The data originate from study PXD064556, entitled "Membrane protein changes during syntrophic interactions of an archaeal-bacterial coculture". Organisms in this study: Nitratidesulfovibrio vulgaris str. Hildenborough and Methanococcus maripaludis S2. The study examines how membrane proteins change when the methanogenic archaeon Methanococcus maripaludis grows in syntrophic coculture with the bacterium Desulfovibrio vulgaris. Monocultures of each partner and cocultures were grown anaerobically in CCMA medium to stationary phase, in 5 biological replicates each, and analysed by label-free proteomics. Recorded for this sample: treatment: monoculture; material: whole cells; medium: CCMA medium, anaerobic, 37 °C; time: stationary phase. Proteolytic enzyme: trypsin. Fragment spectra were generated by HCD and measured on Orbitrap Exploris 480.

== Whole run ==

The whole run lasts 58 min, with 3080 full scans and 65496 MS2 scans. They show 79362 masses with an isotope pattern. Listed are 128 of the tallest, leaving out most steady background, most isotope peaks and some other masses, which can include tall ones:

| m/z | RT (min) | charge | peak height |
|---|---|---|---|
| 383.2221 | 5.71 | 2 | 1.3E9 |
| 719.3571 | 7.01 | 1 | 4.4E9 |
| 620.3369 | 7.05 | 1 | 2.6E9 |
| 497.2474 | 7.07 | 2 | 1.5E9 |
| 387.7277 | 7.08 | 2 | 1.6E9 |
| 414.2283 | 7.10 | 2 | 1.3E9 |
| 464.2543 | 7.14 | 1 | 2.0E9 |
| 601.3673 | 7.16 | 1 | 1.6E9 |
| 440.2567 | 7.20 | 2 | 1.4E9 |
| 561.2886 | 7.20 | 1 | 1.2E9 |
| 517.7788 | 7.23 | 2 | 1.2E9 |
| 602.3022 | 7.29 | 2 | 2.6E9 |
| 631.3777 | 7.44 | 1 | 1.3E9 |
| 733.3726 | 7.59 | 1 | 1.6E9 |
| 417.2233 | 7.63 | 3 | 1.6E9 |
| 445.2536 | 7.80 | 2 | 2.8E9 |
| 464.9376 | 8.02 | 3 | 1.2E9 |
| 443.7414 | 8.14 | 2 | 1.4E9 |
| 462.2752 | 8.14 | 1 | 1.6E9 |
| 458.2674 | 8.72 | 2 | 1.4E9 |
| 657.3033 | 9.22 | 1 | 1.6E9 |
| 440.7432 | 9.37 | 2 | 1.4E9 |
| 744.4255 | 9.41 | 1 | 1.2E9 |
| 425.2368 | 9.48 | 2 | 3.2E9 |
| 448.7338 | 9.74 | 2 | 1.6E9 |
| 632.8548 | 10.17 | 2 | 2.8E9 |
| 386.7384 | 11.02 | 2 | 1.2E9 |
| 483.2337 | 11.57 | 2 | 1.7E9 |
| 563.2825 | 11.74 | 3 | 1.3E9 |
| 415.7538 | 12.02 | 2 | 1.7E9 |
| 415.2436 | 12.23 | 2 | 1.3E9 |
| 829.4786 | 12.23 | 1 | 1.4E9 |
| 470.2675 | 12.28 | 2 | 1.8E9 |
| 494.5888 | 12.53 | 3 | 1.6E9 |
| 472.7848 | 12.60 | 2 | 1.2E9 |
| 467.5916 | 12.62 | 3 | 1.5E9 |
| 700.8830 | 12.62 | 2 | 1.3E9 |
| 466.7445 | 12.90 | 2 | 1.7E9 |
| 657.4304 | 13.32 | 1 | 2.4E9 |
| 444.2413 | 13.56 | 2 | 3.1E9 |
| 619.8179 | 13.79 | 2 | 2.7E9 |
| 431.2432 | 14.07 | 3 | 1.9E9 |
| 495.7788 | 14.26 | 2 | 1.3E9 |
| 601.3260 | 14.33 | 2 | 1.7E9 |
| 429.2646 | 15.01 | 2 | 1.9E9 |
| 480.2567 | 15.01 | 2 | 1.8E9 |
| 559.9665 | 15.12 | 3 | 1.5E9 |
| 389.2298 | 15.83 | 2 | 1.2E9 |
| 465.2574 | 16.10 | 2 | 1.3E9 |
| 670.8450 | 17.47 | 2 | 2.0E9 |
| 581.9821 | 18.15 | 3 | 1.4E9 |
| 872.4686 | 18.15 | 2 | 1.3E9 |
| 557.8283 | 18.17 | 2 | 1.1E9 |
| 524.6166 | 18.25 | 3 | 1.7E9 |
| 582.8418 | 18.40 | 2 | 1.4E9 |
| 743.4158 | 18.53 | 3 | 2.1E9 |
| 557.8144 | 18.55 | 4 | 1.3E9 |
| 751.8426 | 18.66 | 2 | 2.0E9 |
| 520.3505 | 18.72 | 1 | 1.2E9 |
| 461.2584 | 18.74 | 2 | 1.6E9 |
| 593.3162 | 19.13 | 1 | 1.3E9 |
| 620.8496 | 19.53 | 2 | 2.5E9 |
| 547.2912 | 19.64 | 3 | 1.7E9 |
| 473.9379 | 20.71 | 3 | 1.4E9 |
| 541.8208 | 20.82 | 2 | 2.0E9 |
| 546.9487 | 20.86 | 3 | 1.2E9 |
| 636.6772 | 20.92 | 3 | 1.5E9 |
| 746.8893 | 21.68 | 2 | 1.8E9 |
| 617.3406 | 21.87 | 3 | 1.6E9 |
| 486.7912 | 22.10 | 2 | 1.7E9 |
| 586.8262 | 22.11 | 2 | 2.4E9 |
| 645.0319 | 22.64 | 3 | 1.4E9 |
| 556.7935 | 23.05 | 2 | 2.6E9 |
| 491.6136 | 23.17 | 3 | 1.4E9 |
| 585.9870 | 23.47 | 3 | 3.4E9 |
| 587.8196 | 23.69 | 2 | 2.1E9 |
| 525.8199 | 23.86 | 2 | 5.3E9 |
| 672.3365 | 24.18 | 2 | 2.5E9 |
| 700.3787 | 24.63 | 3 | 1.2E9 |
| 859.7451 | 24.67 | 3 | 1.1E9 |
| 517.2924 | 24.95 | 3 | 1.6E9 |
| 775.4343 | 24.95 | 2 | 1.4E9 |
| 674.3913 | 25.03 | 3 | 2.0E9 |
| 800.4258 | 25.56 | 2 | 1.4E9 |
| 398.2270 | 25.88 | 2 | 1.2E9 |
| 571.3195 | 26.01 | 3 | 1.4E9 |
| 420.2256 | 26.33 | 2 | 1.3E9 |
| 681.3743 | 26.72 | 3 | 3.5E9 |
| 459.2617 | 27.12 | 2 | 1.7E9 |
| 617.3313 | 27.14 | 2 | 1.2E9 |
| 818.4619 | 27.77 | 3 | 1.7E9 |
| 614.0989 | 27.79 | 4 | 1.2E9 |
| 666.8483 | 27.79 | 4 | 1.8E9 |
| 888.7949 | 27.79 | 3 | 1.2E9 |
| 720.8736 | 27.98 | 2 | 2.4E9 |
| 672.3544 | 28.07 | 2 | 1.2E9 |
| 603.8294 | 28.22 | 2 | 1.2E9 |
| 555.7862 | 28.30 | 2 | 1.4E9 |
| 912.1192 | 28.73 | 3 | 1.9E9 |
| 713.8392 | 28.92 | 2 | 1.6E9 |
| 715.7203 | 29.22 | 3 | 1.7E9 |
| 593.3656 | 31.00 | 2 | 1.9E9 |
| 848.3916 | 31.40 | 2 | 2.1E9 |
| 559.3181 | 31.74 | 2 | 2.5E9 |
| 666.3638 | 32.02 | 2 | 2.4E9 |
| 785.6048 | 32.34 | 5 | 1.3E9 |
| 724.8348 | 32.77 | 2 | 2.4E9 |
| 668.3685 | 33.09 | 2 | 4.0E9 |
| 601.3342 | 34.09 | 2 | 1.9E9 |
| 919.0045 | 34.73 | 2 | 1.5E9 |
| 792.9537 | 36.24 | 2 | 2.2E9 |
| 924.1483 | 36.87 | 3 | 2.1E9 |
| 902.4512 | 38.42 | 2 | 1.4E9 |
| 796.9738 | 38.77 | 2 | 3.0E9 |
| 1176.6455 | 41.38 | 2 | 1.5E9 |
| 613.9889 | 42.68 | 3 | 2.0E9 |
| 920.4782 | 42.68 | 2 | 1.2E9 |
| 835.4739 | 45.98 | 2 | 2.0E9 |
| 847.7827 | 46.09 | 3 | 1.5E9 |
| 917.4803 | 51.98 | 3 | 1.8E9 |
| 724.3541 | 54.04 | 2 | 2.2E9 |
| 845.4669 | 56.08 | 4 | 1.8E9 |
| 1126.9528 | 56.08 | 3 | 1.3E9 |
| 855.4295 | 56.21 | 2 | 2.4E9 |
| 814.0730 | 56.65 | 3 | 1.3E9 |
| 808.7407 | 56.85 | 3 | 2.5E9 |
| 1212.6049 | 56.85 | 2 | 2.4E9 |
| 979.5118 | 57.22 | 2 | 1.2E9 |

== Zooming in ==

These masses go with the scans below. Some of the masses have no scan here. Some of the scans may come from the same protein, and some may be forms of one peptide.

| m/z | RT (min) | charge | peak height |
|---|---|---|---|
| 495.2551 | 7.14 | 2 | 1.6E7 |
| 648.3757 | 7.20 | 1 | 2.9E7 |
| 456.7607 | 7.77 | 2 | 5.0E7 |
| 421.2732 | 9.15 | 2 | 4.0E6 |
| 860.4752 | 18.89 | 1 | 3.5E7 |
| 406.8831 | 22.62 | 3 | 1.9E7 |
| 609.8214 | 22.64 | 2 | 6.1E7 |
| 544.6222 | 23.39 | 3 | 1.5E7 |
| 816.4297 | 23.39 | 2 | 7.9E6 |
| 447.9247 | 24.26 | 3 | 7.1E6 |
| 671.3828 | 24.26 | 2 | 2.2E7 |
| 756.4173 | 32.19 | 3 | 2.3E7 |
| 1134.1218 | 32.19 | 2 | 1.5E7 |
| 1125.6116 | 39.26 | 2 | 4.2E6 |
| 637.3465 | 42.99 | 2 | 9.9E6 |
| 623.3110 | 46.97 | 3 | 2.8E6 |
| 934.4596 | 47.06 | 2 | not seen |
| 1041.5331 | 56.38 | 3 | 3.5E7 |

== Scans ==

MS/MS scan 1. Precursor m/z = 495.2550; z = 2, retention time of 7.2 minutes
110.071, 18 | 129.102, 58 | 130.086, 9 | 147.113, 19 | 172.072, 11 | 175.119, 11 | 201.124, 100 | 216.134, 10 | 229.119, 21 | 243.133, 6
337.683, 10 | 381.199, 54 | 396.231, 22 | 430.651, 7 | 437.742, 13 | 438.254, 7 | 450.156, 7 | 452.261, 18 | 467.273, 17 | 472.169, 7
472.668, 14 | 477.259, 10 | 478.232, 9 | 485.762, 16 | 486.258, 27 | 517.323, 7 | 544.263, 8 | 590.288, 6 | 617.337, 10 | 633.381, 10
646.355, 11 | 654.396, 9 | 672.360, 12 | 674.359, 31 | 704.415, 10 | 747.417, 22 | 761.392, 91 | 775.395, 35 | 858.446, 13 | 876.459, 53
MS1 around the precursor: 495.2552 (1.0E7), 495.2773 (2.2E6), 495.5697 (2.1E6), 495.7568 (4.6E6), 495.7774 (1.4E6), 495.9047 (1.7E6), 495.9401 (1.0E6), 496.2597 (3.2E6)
Leading candidate: DLSGGEKQR - 99%
Peaks accounted for: 175.12 y1, 201.12 a2, 229.12 b2, 337.68 y6++, 381.20 y7++, 437.74 y8++, 617.34 y5, 674.36 y6, 761.39 y7

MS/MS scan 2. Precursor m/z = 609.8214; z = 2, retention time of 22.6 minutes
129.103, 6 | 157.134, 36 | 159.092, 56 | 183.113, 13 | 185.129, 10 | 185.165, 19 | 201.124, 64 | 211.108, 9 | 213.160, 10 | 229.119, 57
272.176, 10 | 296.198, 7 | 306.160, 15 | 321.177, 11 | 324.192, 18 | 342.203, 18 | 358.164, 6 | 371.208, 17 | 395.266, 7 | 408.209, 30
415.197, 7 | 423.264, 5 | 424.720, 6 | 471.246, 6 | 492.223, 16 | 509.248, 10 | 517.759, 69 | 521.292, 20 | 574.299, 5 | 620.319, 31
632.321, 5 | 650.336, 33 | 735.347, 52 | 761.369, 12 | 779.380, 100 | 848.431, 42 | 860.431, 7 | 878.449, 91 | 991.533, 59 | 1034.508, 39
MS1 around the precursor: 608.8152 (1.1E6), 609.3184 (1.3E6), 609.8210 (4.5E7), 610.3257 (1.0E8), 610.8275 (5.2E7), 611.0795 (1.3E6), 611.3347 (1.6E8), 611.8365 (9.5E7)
Leading candidate: AIWLDKGEMR - 99%
Peaks accounted for: 157.13 a2, 159.09 imm W, 185.13 b2, 306.16 y2, 371.21 b3, 415.20 int WLD, 424.72 y7++, 492.22 y4, 509.25 y8-NH3++, 517.76 y8++, 574.30 y9++, 620.32 y5, 735.35 y6, 848.43 y7, 1034.51 y8

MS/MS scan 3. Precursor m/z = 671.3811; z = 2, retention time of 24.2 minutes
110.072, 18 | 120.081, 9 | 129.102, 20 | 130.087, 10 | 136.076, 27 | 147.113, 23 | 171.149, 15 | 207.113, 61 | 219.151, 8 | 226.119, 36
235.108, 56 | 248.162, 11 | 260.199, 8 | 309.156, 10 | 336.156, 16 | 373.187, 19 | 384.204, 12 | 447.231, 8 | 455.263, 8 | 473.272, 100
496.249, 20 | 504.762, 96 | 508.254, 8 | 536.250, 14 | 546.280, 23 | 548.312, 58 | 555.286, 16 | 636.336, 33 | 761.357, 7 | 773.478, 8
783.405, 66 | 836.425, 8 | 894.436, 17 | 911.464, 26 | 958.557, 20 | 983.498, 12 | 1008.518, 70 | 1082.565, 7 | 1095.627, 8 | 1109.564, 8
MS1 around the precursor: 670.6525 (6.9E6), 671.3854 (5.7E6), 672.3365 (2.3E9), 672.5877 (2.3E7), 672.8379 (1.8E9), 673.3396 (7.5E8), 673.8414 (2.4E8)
Leading candidate: FVHNALTEAVIK - 99%
Peaks accounted for: 110.07 imm H, 120.08 imm F, 129.10 y1-H2O, 130.09 y1-NH3, 147.11 y1, 219.15 a2, 260.20 y2, 384.20 b3, 548.31 y10++, 773.48 y7, 958.56 y9, 983.50 b9, 1082.57 b10, 1095.63 y10
Likely co-fragmented peptide: AYTPQFYPGATK, 2+, precursor 672.33. Ions: 235.11 b2, 248.16 y2, 336.16 b3, 473.27 y5, 636.34 y6, 783.41 y7, 911.46 y8, 1008.52 y9, 1109.56 y10

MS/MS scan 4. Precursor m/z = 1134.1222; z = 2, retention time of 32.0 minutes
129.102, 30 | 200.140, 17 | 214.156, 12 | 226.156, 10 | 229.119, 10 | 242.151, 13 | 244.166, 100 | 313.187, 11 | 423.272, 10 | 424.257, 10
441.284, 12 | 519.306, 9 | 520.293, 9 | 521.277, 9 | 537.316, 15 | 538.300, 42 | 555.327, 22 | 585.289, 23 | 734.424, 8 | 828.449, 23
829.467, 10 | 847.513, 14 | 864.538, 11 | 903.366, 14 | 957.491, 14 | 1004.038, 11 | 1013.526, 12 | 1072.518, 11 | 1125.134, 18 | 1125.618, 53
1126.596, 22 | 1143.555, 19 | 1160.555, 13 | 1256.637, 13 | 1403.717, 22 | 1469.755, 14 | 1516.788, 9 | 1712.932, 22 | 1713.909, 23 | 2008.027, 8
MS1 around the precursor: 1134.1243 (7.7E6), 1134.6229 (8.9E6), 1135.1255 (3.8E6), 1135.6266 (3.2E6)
Leading candidate: QIAKNPVIFLADEPTGTLDPK - 99%
Peaks accounted for: 129.10 y1-H2O, 200.14 int AK, 214.16 a2, 226.16 y2-H2O, 229.12 int LD, 242.15 b2, 244.17 y2, 313.19 b3, 423.27 b4-H2O, 424.26 b4-NH3, 441.28 b4, 537.32 b5-H2O, 538.30 b5-NH3, 555.33 b5, 585.29 int PTGTLD, 734.42 b7-NH3, 828.45 y8, 847.51 b8-NH3, 864.54 b8, 957.49 y9, 1004.04 b19-NH3++, 1072.52 y10, 1125.62 prec-NH3++, 1143.56 y11, 1256.64 y12, 1403.72 y13, 1516.79 y14, 1712.93 y16

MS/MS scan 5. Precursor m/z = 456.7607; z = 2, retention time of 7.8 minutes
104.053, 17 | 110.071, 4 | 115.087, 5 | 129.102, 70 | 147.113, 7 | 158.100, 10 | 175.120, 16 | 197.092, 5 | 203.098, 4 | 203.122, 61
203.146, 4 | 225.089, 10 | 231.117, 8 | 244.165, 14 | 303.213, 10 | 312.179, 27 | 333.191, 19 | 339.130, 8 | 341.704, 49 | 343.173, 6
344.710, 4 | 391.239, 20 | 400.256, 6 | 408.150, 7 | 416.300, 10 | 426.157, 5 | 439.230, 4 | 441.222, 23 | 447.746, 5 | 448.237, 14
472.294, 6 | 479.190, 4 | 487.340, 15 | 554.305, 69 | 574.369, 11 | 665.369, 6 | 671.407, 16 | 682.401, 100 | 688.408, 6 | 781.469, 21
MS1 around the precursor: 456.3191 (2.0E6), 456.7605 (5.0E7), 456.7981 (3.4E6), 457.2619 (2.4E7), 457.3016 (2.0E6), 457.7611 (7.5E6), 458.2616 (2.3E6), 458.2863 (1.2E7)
Leading candidate: MVKLEHR - 99%
Peaks accounted for: 104.05 imm M, 110.07 imm H, 175.12 y1, 203.12 a2, 231.12 b2, 312.18 y2, 333.19 y5-NH3++, 341.70 y5++, 391.24 y6++, 441.22 y3, 472.29 b4, 554.31 y4, 665.37 y5-NH3, 682.40 y5, 781.47 y6

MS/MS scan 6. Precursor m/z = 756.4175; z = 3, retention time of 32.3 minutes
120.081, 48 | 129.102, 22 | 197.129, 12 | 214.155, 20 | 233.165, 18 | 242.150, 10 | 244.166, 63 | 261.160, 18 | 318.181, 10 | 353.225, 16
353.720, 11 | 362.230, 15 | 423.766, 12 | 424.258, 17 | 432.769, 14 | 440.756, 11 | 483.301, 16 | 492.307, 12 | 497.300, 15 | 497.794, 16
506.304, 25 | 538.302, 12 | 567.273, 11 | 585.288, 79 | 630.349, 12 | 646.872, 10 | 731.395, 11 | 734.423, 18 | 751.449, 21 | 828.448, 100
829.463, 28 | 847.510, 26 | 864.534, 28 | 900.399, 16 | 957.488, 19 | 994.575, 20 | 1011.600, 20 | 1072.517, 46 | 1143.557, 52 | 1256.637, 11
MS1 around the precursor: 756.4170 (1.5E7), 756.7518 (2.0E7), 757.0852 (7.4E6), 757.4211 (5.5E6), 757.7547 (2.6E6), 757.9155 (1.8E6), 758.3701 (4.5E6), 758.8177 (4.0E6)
The same neutral mass as scan 4, in a different charge state and at about the same time. Shared peaks include scan 4's b2, b8, y2, y8, y9, y10, y11 and y12.
Leading candidate: QIAKNPVIFLADEPTGTLDPK - 99%
Peaks accounted for: 120.08 imm F, 129.10 y1-H2O, 197.13 int PV, 214.16 a2, 233.17 int IF-CO, 242.15 b2, 244.17 y2, 261.16 int IF, 318.18 b6-NH3++, 423.77 b8-H2O++, 424.26 b4-NH3, 432.77 b8++, 497.30 b9-H2O++, 497.79 b9-NH3++, 506.30 b9++, 538.30 b5-NH3, 585.29 int PTGTLD, 630.35 y6, 646.87 b12-H2O++, 731.40 y7, 734.42 b7-NH3, 751.45 b7, 828.45 y8, 847.51 b8-NH3, 864.53 b8, 957.49 y9, 994.58 b9-NH3, 1011.60 b9, 1072.52 y10, 1143.56 y11, 1256.64 y12

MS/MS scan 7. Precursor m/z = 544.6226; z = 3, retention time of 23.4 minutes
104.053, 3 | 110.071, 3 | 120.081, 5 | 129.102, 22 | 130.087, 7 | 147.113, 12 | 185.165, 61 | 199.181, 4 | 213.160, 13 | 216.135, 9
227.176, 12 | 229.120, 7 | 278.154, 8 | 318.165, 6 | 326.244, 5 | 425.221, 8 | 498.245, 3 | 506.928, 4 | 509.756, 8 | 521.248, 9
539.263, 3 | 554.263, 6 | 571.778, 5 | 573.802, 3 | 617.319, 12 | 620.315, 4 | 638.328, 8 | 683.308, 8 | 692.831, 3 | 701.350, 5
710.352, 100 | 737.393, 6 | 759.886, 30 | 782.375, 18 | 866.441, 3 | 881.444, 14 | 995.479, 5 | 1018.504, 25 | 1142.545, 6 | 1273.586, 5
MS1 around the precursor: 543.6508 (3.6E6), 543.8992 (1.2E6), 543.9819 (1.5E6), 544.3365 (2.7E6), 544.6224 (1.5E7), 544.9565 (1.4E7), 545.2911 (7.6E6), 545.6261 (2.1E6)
Leading candidate: LVGESKHVVEEFMK - 99%
Peaks accounted for: 104.05 imm M, 110.07 imm H, 120.08 imm F, 129.10 y1-H2O, 130.09 y1-NH3, 147.11 y1, 185.17 a2, 213.16 b2, 216.14 int SK, 229.12 int VE, 278.15 y2, 425.22 y3, 506.93 y13+++, 509.76 y8++, 554.26 y4, 573.80 y9++, 617.32 y10++, 683.31 y5, 701.35 y12-H2O++, 710.35 y12++, 759.89 y13++, 782.38 y6, 881.44 y7, 1018.50 y8

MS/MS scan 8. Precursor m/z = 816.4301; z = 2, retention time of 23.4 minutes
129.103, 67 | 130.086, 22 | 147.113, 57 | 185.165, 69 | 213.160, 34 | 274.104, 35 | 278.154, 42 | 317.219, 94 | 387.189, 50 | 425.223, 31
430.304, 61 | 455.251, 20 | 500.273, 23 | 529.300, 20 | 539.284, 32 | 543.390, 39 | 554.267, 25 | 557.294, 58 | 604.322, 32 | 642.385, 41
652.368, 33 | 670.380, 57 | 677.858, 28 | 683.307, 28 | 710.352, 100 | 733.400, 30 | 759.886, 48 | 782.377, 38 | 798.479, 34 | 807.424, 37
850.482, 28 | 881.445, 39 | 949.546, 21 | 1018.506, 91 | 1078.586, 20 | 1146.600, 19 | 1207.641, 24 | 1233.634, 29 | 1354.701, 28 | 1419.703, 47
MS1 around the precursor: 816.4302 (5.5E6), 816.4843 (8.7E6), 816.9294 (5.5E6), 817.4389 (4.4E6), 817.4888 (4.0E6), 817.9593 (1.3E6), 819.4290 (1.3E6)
The same neutral mass as scan 7, in a different charge state and at about the same time. Recurring here: that scan's y3, y4, y5, y6, y7, y8, y12++ and y13++.
Leading candidate: LVGESKHVVEEFMK - 99%
Peaks accounted for: 129.10 y1-H2O, 130.09 y1-NH3, 147.11 y1, 185.17 a2, 213.16 b2, 274.10 int GES, 278.15 y2, 425.22 y3, 554.27 y4, 604.32 b11++, 677.86 b12++, 683.31 y5, 710.35 y12++, 733.40 b7-H2O, 759.89 y13++, 782.38 y6, 807.42 prec-H2O++, 850.48 b8, 881.45 y7, 949.55 b9, 1018.51 y8, 1078.59 b10, 1146.60 y9, 1207.64 b11, 1233.63 y10, 1354.70 b12, 1419.70 y12

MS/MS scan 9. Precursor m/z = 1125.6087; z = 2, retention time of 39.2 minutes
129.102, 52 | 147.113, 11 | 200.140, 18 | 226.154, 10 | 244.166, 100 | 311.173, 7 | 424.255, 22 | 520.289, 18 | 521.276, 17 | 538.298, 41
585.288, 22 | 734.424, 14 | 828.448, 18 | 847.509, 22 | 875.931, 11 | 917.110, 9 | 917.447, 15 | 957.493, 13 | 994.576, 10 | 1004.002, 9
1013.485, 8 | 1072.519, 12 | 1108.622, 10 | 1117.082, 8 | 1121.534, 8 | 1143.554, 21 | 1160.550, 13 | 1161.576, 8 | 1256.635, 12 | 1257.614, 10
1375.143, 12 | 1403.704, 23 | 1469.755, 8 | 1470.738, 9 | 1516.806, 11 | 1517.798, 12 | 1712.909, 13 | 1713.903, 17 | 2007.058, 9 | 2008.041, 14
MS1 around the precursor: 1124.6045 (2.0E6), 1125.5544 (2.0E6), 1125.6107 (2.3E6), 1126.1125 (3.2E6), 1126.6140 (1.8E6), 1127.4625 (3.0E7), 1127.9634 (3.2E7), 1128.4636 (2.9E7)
Compared with scan 4, the neutral mass is about 17.03 Da lighter. Recurring here: that scan's y8, y9, y10, y11, y12, y13, y14 and y16. Shifted by that mass: scan 4's b4 to 424.26, b5 to 538.30, b8 to 847.51.
Leading candidate: [-17.0265]-QIAKNPVIFLADEPTGTLDPK - 99%
Peaks accounted for: 129.10 y1-H2O, 147.11 y1, 200.14 int AK, 226.15 y2-H2O, 244.17 y2, 311.17 int NPV, 424.26 b4, 520.29 b5-H2O, 521.28 b5-NH3, 538.30 b5, 585.29 int PTGTLD, 734.42 b7, 828.45 y8, 847.51 b8, 957.49 y9, 994.58 b9, 1072.52 y10, 1117.08 prec-NH3++, 1143.55 y11, 1256.64 y12, 1403.70 y13, 1516.81 y14, 1517.80 y14 M+1, 1712.91 y16, 1713.90 y16 M+1, 2007.06 b19

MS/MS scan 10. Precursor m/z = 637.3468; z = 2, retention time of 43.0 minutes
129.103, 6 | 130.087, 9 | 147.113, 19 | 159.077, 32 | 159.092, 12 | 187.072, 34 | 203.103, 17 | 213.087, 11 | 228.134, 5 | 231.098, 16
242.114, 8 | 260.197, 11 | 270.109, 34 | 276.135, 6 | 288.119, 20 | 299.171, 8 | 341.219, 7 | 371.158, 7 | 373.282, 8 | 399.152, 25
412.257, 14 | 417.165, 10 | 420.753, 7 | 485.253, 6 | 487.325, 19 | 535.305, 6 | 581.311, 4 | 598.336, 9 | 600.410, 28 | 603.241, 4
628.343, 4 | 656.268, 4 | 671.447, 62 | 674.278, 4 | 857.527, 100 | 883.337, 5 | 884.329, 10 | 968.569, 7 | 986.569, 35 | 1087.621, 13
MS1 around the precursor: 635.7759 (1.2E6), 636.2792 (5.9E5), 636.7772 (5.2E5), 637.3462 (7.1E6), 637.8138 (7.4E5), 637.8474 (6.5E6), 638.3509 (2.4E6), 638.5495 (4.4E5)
Leading candidate: DATEWALNLIK - 99%
Peaks accounted for: 129.10 y1-H2O, 130.09 y1-NH3, 147.11 y1, 159.08 a2, 159.09 imm W, 187.07 b2, 203.10 int TE-CO, 213.09 int TE-H2O, 228.13 int LN, 231.10 int TE, 260.20 y2, 270.11 b3-H2O, 288.12 b3, 299.17 int ALN, 341.22 int LNL, 373.28 y3, 399.15 b4-H2O, 412.26 int ALNL, 417.17 b4, 420.75 y7-NH3++, 485.25 int WALN, 487.33 y4, 535.31 y9-H2O++, 600.41 y5, 603.24 b5, 628.34 prec-H2O++, 656.27 b6-H2O, 671.45 y6, 674.28 b6, 857.53 y7, 986.57 y8, 1087.62 y9

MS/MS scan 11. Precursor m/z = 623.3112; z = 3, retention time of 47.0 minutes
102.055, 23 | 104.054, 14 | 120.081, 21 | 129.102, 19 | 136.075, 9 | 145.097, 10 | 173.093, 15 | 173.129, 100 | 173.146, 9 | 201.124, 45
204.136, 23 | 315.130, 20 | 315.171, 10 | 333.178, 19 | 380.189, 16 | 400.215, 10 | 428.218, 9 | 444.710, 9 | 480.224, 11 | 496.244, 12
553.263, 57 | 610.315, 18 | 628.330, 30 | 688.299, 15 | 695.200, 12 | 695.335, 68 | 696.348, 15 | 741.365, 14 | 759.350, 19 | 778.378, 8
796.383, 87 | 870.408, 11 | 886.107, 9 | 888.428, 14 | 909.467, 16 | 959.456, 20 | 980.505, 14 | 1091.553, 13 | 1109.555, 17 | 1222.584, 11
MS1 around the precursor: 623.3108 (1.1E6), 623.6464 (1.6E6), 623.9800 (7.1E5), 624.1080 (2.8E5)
Leading candidate: TVAENIMEALTAAGYEGK - 99%
Peaks accounted for: 102.06 imm E, 104.05 imm M, 129.10 y1-H2O, 136.08 imm Y, 145.10 int TA-CO, 173.09 int TA, 173.13 a2, 201.12 b2, 204.14 y2, 315.13 int AEN, 315.17 y3-H2O, 333.18 y3, 428.22 int AENI, 496.24 y4, 553.26 y5, 610.32 b6-H2O, 628.33 b6, 695.34 y7, 741.37 b7-H2O, 778.38 y8-H2O, 796.38 y8, 870.41 b8-H2O, 888.43 b8, 909.47 y9, 959.46 b9, 980.51 y10, 1091.55 y11-H2O, 1109.56 y11, 1222.58 y12-H2O

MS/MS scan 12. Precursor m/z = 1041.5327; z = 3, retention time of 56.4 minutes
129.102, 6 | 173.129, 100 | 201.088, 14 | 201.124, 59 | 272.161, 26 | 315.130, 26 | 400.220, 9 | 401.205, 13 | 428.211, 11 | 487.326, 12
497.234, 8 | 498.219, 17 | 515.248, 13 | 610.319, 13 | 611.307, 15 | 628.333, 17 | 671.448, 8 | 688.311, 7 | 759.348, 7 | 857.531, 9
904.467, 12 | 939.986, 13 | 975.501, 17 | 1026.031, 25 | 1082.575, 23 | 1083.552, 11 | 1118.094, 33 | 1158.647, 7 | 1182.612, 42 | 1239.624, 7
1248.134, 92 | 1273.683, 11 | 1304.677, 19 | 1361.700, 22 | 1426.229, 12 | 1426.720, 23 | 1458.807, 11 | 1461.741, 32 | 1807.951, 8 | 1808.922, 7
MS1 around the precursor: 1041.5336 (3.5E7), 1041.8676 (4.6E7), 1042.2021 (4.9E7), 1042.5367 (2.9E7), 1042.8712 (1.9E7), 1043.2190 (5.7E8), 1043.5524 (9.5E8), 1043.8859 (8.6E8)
Against scan 11, the neutral mass is about 1254.66 Da heavier. The peaks in common include that scan's b2 and b6. Shifted by that mass: scan 11's y2 to 1458.81 (y13 here), y5 to 1807.95 (y16 here).
Leading candidate: TVAENIMEALTAAGYEGKDATEWALNLIK - 99%
Peaks accounted for: 129.10 y1-H2O, 173.13 a2, 201.09 int AE, 201.12 b2, 272.16 b3, 315.13 int AEN, 401.21 b4, 487.33 y4, 497.23 b5-H2O, 498.22 b5-NH3, 515.25 b5, 610.32 b6-H2O, 611.31 b6-NH3, 628.33 b6, 671.45 y6, 857.53 y7, 904.47 y16++, 939.99 y17++, 975.50 y18++, 1026.03 y19++, 1082.58 y20++, 1118.09 y21++, 1158.65 y10, 1182.61 y22++, 1239.62 y23-NH3++, 1248.13 y23++, 1273.68 y11, 1304.68 y24++, 1361.70 y25++, 1426.23 y26++, 1426.72 y26++ M+1, 1458.81 y13, 1461.74 y27++, 1807.95 y16

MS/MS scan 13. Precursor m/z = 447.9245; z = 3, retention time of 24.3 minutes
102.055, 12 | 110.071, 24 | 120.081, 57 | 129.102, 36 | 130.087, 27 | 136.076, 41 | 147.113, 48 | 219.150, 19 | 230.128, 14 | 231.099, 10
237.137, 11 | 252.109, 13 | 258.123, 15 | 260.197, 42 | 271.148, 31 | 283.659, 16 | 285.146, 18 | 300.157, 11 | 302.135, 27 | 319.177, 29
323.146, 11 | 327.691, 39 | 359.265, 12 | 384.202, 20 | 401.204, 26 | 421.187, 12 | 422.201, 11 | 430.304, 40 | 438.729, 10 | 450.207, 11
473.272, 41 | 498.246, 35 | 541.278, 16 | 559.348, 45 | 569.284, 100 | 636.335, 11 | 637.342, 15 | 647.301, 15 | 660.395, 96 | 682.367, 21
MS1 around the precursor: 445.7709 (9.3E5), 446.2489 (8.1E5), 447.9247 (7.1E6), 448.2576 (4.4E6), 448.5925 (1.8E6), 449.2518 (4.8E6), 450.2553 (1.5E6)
Same neutral mass as scan 3, in a different charge state and at about the same time. Shared peaks include scan 3's b3, y1 and y2.
Leading candidate: FVHNALTEAVIK - 99%
Peaks accounted for: 102.06 imm E, 110.07 imm H, 120.08 imm F, 129.10 y1-H2O, 130.09 y1-NH3, 147.11 y1, 219.15 a2, 231.10 int TE, 237.14 int VH, 252.11 int HN, 260.20 y2, 285.15 b5++, 300.16 int EAV, 302.14 int TEA, 323.15 int HNA, 359.27 y3, 384.20 b3, 401.20 int TEAV, 430.30 y4, 498.25 b4, 559.35 y5, 569.28 b5, 660.40 y6, 682.37 b6

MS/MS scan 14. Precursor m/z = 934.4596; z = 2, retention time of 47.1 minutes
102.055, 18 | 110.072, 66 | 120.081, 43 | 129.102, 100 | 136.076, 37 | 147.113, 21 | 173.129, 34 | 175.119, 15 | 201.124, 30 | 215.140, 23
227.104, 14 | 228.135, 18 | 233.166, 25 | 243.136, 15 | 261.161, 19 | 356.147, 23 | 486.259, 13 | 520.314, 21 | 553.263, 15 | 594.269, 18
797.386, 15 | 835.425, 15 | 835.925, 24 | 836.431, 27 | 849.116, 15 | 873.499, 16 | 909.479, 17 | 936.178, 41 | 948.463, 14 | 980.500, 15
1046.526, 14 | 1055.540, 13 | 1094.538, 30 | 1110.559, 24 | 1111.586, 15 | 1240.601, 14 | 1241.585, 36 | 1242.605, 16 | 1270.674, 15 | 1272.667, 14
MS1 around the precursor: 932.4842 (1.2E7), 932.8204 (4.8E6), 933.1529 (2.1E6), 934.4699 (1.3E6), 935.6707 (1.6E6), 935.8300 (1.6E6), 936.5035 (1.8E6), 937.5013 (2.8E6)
The same neutral mass as scan 11, in a different charge state and at about the same time. Recurring here: that scan's b2, y5, y9 and y10.
Leading candidate: TVAENIMEALTAAGYEGK - 90%
Peaks accounted for: 102.06 imm E, 129.10 y1-H2O, 136.08 imm Y, 147.11 y1, 173.13 a2, 201.12 b2, 553.26 y5, 909.48 y9, 980.50 y10, 1240.60 y12

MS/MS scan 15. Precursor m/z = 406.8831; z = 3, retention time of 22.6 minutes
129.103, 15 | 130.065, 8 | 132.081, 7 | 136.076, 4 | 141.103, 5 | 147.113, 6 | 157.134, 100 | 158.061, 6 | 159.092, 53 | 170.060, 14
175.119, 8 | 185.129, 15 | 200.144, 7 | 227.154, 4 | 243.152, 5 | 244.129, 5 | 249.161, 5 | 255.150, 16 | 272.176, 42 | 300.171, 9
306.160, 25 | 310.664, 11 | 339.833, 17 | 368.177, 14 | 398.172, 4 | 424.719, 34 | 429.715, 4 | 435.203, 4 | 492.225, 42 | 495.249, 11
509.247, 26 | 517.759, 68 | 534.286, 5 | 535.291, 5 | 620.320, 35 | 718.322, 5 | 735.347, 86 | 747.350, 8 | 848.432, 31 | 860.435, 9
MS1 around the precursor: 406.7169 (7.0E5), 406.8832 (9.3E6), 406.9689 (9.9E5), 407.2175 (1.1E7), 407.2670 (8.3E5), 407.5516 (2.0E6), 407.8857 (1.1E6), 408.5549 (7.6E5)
Same neutral mass as scan 2, at another charge and at about the same time. Shared peaks include that scan's b2, y2, y4, y5, y6, y7, y7++ and y8++.
Leading candidate: AIWLDKGEMR - 99%
Peaks accounted for: 157.13 a2, 159.09 imm W, 175.12 y1, 185.13 b2, 244.13 int DK, 272.18 int IW-CO, 300.17 int IW, 306.16 y2, 310.66 y5++, 368.18 y6++, 424.72 y7++, 435.20 y3, 492.23 y4, 509.25 y8-NH3++, 517.76 y8++, 620.32 y5, 718.32 y6-NH3, 735.35 y6, 848.43 y7

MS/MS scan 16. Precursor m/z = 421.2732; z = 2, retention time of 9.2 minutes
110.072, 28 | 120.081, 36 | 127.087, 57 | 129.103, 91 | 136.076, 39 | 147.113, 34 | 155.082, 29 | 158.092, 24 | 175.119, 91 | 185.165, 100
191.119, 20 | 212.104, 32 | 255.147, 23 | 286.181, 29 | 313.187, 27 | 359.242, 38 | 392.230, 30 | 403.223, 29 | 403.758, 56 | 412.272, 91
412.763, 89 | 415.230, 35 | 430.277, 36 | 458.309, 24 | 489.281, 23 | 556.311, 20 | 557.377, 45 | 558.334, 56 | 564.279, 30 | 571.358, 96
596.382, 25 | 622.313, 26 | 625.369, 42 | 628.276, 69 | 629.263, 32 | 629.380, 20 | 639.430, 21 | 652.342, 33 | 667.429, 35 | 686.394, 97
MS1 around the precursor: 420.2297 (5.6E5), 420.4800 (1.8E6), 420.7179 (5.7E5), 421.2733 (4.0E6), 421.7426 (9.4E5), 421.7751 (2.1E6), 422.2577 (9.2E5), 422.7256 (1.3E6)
Leading candidate: QRVVLAR - 98%
Peaks accounted for: 158.09 y1-NH3, 175.12 y1, 359.24 y3, 412.27 prec-H2O++, 412.76 prec-NH3++, 458.31 y4, 557.38 y5, 596.38 b5, 639.43 a6, 667.43 b6

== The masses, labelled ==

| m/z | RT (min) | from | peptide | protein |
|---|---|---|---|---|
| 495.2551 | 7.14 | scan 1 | DLSGGEKQR | atwA |
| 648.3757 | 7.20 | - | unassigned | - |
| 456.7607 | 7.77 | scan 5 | MVKLEHR | atwA |
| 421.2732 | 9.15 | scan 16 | QRVVLAR | atwA |
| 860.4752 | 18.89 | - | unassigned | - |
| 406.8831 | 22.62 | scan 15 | AIWLDKGEMR | atwA |
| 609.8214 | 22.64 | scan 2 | AIWLDKGEMR | atwA |
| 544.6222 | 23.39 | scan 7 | LVGESKHVVEEFMK | atwA |
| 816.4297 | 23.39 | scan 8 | LVGESKHVVEEFMK | atwA |
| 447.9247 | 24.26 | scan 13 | FVHNALTEAVIK | atwA |
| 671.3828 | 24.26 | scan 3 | FVHNALTEAVIK | atwA |
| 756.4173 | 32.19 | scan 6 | QIAKNPVIFLADEPTGTLDPK | atwA |
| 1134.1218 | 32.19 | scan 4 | QIAKNPVIFLADEPTGTLDPK | atwA |
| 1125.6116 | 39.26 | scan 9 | [-17.0265]-QIAKNPVIFLADEPTGTLDPK | atwA |
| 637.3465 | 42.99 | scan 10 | DATEWALNLIK | atwA |
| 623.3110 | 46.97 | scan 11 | TVAENIMEALTAAGYEGK | atwA |
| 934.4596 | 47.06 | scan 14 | TVAENIMEALTAAGYEGK | atwA |
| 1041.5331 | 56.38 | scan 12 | TVAENIMEALTAAGYEGKDATEWALNLIK | atwA |

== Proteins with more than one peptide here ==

- Scans 1, 2, 3, 4, 5, 6, 7, 8, 9, 10, 11, 12, 13, 14, 15 and 16: 10 peptides of Methyl coenzyme M reductase, component A2 (atwA, Q6LZK7). These scans cover residues 127-162, 169-203, 207-218 and 240-263 of its 531 residues.